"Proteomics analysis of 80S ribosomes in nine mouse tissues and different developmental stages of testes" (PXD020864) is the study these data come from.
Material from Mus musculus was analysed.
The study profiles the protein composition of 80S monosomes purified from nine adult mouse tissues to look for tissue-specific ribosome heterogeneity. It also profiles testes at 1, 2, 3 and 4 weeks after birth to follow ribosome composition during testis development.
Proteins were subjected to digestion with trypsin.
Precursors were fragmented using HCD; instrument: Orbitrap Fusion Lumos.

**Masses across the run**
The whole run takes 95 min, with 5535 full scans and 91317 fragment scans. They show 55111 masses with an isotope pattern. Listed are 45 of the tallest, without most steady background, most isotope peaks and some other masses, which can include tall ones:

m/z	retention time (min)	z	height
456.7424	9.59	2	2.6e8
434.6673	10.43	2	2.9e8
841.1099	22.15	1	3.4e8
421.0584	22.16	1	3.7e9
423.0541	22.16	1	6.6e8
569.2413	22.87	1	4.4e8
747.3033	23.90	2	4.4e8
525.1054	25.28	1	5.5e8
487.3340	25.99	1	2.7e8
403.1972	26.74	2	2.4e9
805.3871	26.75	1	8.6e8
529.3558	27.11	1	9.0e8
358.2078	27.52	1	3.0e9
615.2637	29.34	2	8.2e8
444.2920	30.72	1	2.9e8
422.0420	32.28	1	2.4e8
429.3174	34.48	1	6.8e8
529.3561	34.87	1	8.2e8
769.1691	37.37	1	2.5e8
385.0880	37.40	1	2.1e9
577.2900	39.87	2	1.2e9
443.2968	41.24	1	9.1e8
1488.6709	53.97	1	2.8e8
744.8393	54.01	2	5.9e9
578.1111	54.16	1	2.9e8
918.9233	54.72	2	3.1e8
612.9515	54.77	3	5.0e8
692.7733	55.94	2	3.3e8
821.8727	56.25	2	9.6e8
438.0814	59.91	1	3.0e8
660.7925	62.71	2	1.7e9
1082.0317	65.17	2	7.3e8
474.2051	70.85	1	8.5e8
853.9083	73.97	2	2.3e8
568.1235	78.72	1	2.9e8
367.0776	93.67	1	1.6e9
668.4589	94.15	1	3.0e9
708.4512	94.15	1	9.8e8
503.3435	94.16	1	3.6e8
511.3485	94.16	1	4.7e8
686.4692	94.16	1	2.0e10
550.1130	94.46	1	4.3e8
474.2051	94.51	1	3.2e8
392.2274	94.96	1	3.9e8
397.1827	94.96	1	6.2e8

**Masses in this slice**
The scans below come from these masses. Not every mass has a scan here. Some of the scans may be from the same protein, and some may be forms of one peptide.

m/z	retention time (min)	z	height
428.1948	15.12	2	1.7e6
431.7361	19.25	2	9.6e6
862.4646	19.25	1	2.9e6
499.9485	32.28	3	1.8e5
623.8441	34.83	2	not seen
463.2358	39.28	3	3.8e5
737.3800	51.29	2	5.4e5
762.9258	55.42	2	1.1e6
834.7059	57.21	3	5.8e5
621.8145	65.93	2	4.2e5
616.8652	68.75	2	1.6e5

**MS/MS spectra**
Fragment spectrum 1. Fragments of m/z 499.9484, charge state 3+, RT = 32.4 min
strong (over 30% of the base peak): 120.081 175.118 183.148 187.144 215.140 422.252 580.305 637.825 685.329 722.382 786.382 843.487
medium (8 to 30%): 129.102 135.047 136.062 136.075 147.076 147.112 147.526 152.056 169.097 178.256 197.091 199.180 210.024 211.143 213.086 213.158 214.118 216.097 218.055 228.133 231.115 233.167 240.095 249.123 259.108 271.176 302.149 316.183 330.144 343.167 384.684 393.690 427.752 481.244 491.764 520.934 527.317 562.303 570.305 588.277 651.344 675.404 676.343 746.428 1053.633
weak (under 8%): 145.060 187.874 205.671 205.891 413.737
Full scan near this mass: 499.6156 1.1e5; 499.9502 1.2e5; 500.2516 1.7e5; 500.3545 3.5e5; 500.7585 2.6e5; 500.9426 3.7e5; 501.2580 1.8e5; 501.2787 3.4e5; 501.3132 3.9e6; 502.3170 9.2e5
Peak labels:
y1: 147.112
y6: 675.404
y7: 746.428
y8: 843.487
y8++: 422.252
y10: 1053.633
y10++: 527.317
b2: 214.118
y1-H2O: 129.102
y8-NH3++: 413.737
b2-NH3: 197.091
Best hit: VNTEPLPAIEKTGK as its M+1 isotope (confidence 90%)

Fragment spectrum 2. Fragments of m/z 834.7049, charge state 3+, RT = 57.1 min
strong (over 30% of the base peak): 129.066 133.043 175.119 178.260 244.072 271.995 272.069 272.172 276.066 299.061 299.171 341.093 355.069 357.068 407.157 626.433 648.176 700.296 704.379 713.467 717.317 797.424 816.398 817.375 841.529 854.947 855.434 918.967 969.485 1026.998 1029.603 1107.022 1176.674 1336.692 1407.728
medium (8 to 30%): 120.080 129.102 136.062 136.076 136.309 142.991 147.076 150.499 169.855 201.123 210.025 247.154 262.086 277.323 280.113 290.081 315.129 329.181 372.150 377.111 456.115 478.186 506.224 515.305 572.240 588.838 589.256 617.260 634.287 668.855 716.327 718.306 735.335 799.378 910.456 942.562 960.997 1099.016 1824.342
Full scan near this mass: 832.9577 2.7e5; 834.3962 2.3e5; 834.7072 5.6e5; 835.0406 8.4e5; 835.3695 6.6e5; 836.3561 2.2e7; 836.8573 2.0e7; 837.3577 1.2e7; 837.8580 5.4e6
Peak labels:
y1: 175.119
y5: 626.433
y6: 713.467
y7: 841.529
y8: 942.562
y9: 1029.603
y9++: 515.305
y10: 1176.674
y10++: 588.838
y11: 1336.692
y11++: 668.855
y12: 1407.728
y12++: 704.379
y14++: 797.424
y15++: 854.947
y16++: 918.967
y17++: 969.485
y18++: 1026.998
y19++: 1107.022
b2: 290.081
y16-NH3++: 910.456
b2-H2O: 272.069
b5-H2O: 648.176
a2: 262.086
internal C[Carbamidomethyl]D: 276.066
internal C[Carbamidomethyl]DT: 377.111
imm(F): 120.080
imm(C(cam)): 133.043
Best hit: EC[Carbamidomethyl]C[Carbamidomethyl]DTQDSVAC[Carbamidomethyl]FSTQSPLLKR (confidence 99%)

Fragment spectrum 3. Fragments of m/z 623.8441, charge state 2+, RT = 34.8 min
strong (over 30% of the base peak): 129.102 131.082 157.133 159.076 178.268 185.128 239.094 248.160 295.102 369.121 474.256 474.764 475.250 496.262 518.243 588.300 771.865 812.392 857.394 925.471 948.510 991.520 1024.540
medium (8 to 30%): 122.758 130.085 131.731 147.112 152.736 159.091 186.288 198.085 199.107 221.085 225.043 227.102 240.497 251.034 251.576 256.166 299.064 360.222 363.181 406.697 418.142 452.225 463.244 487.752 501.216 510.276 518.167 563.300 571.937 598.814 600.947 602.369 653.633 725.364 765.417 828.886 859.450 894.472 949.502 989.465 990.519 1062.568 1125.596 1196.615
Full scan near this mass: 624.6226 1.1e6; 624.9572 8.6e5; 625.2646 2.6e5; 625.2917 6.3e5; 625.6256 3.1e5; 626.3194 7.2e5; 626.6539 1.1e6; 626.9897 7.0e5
Peak labels:
y1: 147.112
y4: 360.222
y6: 602.369
y7: 765.417
y8: 894.472
y9: 991.520
y9++: 496.262
y10: 1062.568
b2: 185.128
b3: 256.166
y1-H2O: 129.102
y1-NH3: 130.085
y9-NH3++: 487.752
a2: 157.133
Best hit: ALAPEYAK[Carbamyl]AAAK (confidence 90%)

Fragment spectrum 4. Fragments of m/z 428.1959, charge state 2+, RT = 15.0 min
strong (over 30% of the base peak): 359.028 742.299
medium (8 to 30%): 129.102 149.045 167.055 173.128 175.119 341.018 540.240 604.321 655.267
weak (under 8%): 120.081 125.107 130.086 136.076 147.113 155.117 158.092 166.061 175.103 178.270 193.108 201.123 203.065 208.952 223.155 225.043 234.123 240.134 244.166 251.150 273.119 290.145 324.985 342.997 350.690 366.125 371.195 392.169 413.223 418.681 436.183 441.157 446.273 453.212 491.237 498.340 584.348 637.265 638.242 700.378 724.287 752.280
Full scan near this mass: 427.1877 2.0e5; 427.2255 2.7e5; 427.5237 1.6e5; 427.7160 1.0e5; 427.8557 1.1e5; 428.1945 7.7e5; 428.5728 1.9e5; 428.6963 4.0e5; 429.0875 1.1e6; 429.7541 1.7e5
Peak labels:
y1: 175.119
y2: 290.145
y3: 453.212
y4: 540.240
y5: 655.267
y6: 742.299
b2: 201.123
y1-NH3: 158.092
y2-NH3: 273.119
y3-NH3: 436.183
y5-NH3: 638.242
y6-H2O: 724.287
a2: 173.128
internal SD: 203.065
imm(Y): 136.076
Best hit: LSDSYDR (confidence 99%)

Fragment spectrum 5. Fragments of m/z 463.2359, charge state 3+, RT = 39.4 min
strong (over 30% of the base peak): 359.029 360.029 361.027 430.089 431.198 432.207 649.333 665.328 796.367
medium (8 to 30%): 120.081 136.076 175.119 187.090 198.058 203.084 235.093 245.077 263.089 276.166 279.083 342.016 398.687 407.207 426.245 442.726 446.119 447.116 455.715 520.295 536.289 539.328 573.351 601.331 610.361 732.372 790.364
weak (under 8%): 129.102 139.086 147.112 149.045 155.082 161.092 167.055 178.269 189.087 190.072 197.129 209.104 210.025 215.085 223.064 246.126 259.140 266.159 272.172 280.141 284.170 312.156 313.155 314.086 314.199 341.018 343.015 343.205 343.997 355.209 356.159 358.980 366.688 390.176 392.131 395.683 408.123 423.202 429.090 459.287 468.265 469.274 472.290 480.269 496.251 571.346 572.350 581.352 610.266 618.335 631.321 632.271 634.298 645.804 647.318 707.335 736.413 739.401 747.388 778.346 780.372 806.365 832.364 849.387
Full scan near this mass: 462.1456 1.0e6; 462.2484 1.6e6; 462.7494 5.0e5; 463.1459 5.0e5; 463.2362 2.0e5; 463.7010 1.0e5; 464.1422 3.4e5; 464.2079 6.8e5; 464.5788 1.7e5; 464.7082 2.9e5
Peak labels:
y1: 147.112
y2: 284.170
y3: 355.209
y4: 426.245
y5: 539.328
y6: 610.361
y7: 739.401
b2: 259.140
b6: 778.346
y1-H2O: 129.102
y2-H2O: 266.159
b3-NH3: 356.159
b5-NH3: 632.271
imm(F): 120.081
Best hit: K[Carbamyl]SNFEEALAAHK (confidence 35%)

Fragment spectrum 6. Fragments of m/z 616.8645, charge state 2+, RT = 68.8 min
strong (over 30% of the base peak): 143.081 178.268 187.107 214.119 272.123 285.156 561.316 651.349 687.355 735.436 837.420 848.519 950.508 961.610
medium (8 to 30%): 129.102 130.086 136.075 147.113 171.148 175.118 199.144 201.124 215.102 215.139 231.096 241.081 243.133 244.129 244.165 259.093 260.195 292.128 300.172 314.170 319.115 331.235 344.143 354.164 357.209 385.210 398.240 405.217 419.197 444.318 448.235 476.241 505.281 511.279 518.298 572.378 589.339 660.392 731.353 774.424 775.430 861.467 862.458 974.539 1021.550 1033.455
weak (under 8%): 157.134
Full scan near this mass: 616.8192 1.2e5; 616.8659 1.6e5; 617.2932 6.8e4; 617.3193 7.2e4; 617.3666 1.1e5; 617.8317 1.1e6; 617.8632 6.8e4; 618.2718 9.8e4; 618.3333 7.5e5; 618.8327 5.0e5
Peak labels:
y1: 147.113
y2: 260.195
y3: 331.235
y4: 444.318
y5: 572.378
y6: 735.436
y7: 848.519
y8: 961.610
b2: 143.081
b3: 272.123
b4: 385.210
y1-H2O: 129.102
y1-NH3: 130.086
a3: 244.129
internal AEI: 314.170
internal ILYQ: 518.298
imm(Y): 136.075
Best hit: AAEILYQLALK (confidence 99%)
Likely interfering peptide: EELSNVLAAMR, 2+, precursor 616.82. Ions: y1 175.118, b2 259.093, y4 448.235, y5 561.316, y7 774.424, y9 974.539

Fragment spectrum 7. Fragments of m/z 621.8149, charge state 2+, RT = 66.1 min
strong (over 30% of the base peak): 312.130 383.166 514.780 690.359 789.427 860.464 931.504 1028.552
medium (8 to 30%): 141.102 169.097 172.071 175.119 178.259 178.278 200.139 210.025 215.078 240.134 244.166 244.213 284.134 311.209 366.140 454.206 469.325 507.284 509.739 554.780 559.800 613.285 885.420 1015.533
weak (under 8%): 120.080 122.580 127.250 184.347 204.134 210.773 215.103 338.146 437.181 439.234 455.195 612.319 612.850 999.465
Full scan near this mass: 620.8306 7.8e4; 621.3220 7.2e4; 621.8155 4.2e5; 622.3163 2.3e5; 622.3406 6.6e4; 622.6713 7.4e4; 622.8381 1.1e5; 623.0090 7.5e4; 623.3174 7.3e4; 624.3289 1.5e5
Peak labels:
y1: 175.119
y5: 690.359
y6: 789.427
y7: 860.464
y8: 931.504
y9: 1028.552
y9++: 514.780
b2: 215.078
b3: 312.130
b4: 383.166
b5: 454.206
b4-NH3: 366.140
b5-NH3: 437.181
a3: 284.134
internal PA-CO: 141.102
internal PA: 169.097
internal PAA: 240.134
internal PAAVC[Carbamidomethyl]L: 612.319
Best hit: [Carbamyl]-GNPAAVC[Carbamidomethyl]LLER (confidence 85%)

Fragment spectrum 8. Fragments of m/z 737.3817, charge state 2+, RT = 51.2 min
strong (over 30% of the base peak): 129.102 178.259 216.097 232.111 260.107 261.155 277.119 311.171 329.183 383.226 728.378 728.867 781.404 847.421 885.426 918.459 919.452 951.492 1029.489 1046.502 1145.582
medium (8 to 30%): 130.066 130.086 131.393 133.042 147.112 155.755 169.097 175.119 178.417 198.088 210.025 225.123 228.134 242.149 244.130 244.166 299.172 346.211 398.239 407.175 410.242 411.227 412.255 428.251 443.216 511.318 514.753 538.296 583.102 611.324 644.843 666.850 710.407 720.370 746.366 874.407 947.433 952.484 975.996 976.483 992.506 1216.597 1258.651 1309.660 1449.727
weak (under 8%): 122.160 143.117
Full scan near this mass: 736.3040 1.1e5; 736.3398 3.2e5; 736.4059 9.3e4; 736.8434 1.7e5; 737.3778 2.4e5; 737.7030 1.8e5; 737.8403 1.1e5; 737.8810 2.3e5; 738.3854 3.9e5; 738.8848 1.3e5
Peak labels:
y1: 147.112
y2: 261.155
y6: 746.366
y7: 847.421
y8: 918.459
y9: 1046.502
y10: 1145.582
y11: 1258.651
b2: 216.097
b3: 329.183
b4: 428.251
y1-H2O: 129.102
y1-NH3: 130.086
y2-NH3: 244.130
y9-NH3: 1029.489
y9-H2O++: 514.753
b2-H2O: 198.088
b3-H2O: 311.171
b4-H2O: 410.242
b4-NH3: 411.227
b5-H2O: 538.296
b12-H2O: 1309.660
parent-H2O++: 728.378
parent-NH3++: 728.867
internal VQ: 228.134
internal VQA: 299.172
internal LVQA: 412.255
Best hit: QSLVQATEENLNK (confidence 99%)

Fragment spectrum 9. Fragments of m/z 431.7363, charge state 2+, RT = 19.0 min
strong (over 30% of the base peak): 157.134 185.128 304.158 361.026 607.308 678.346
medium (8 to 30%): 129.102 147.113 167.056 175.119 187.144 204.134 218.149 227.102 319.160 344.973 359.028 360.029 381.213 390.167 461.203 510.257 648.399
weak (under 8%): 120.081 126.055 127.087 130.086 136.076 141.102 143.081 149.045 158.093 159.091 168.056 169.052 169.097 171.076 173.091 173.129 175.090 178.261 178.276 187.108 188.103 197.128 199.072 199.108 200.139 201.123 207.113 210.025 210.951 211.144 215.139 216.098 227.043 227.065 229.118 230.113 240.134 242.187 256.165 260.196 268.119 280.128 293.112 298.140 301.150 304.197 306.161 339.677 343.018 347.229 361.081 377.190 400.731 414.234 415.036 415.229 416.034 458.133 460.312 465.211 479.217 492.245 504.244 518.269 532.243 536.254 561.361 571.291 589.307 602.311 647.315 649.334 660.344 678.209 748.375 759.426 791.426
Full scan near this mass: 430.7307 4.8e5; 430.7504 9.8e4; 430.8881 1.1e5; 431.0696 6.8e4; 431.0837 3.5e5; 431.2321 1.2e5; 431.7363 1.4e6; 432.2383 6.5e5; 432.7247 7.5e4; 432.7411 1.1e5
Compared with scan 3, this peptide measures about 384.22 Da lighter. Shared peaks include that scan's b2, b3 and y1. Shifted by that mass, divided by the ion's charge: scan 3's y6 to 218.149 (y2 here), y8 to 510.257 (y4 here), y9 to 607.308 (y5 here), y9++ to 304.158 (y5++ here), y10 to 678.346 (y6 here).
Peak labels:
y1: 147.113
y2: 218.149
y3: 381.213
y4: 510.257
y5: 607.308
y5++: 304.158
y6: 678.346
y6++: 339.677
y7: 791.426
b2: 185.128
b3: 256.165
y1-H2O: 129.102
y1-NH3: 130.086
y2-H2O: 200.139
y2-NH3: 201.123
y4-H2O: 492.245
a2: 157.134
internal AP-CO: 141.102
internal AP: 169.097
internal PE-CO: 199.108
internal PE: 227.102
internal APE-H2O: 280.128
internal EY: 293.112
internal APE: 298.140
internal PEY: 390.167
internal APEY: 461.203
imm(Y): 136.076
Best hit: ALAPEYAK (confidence 99%)

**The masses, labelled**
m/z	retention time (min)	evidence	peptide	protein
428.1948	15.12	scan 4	LSDSYDR	Pbld2 (or a close relative)
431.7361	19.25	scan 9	ALAPEYAK	P4hb
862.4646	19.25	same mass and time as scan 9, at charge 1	ALAPEYAK	P4hb
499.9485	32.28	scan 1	VNTEPLPAIEKTGK as its M+1 isotope	Pbld2 (or a close relative)
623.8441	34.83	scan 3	ALAPEYAK[Carbamyl]AAAK	P4hb
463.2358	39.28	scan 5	K[Carbamyl]SNFEEALAAHK (only a guess)	P4hb, if the peptide is right
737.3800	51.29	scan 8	QSLVQATEENLNK	Itih4
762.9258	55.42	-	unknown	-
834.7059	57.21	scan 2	EC[Carbamidomethyl]C[Carbamidomethyl]DTQDSVAC[Carbamidomethyl]FSTQSPLLKR	Gc
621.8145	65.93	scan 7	[Carbamyl]-GNPAAVC[Carbamidomethyl]LLER	Pbld2 (or a close relative)
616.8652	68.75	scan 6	AAEILYQLALK	Man2a1

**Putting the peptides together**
- Scans 1, 4 and 7: 3 peptides of Phenazine biosynthesis-like domain-containing protein 2 (Pbld2, Q9CXN7). These scans cover residues 18-28, 165-171 and 179-192 of its 288 residues. Each could also come from a close relative.
- Scans 3 and 9: 2 peptides of Protein disulfide-isomerase (P4hb, P09103). These scans cover residues 60-71 of its 509 residues. Scan 5 may belong here too.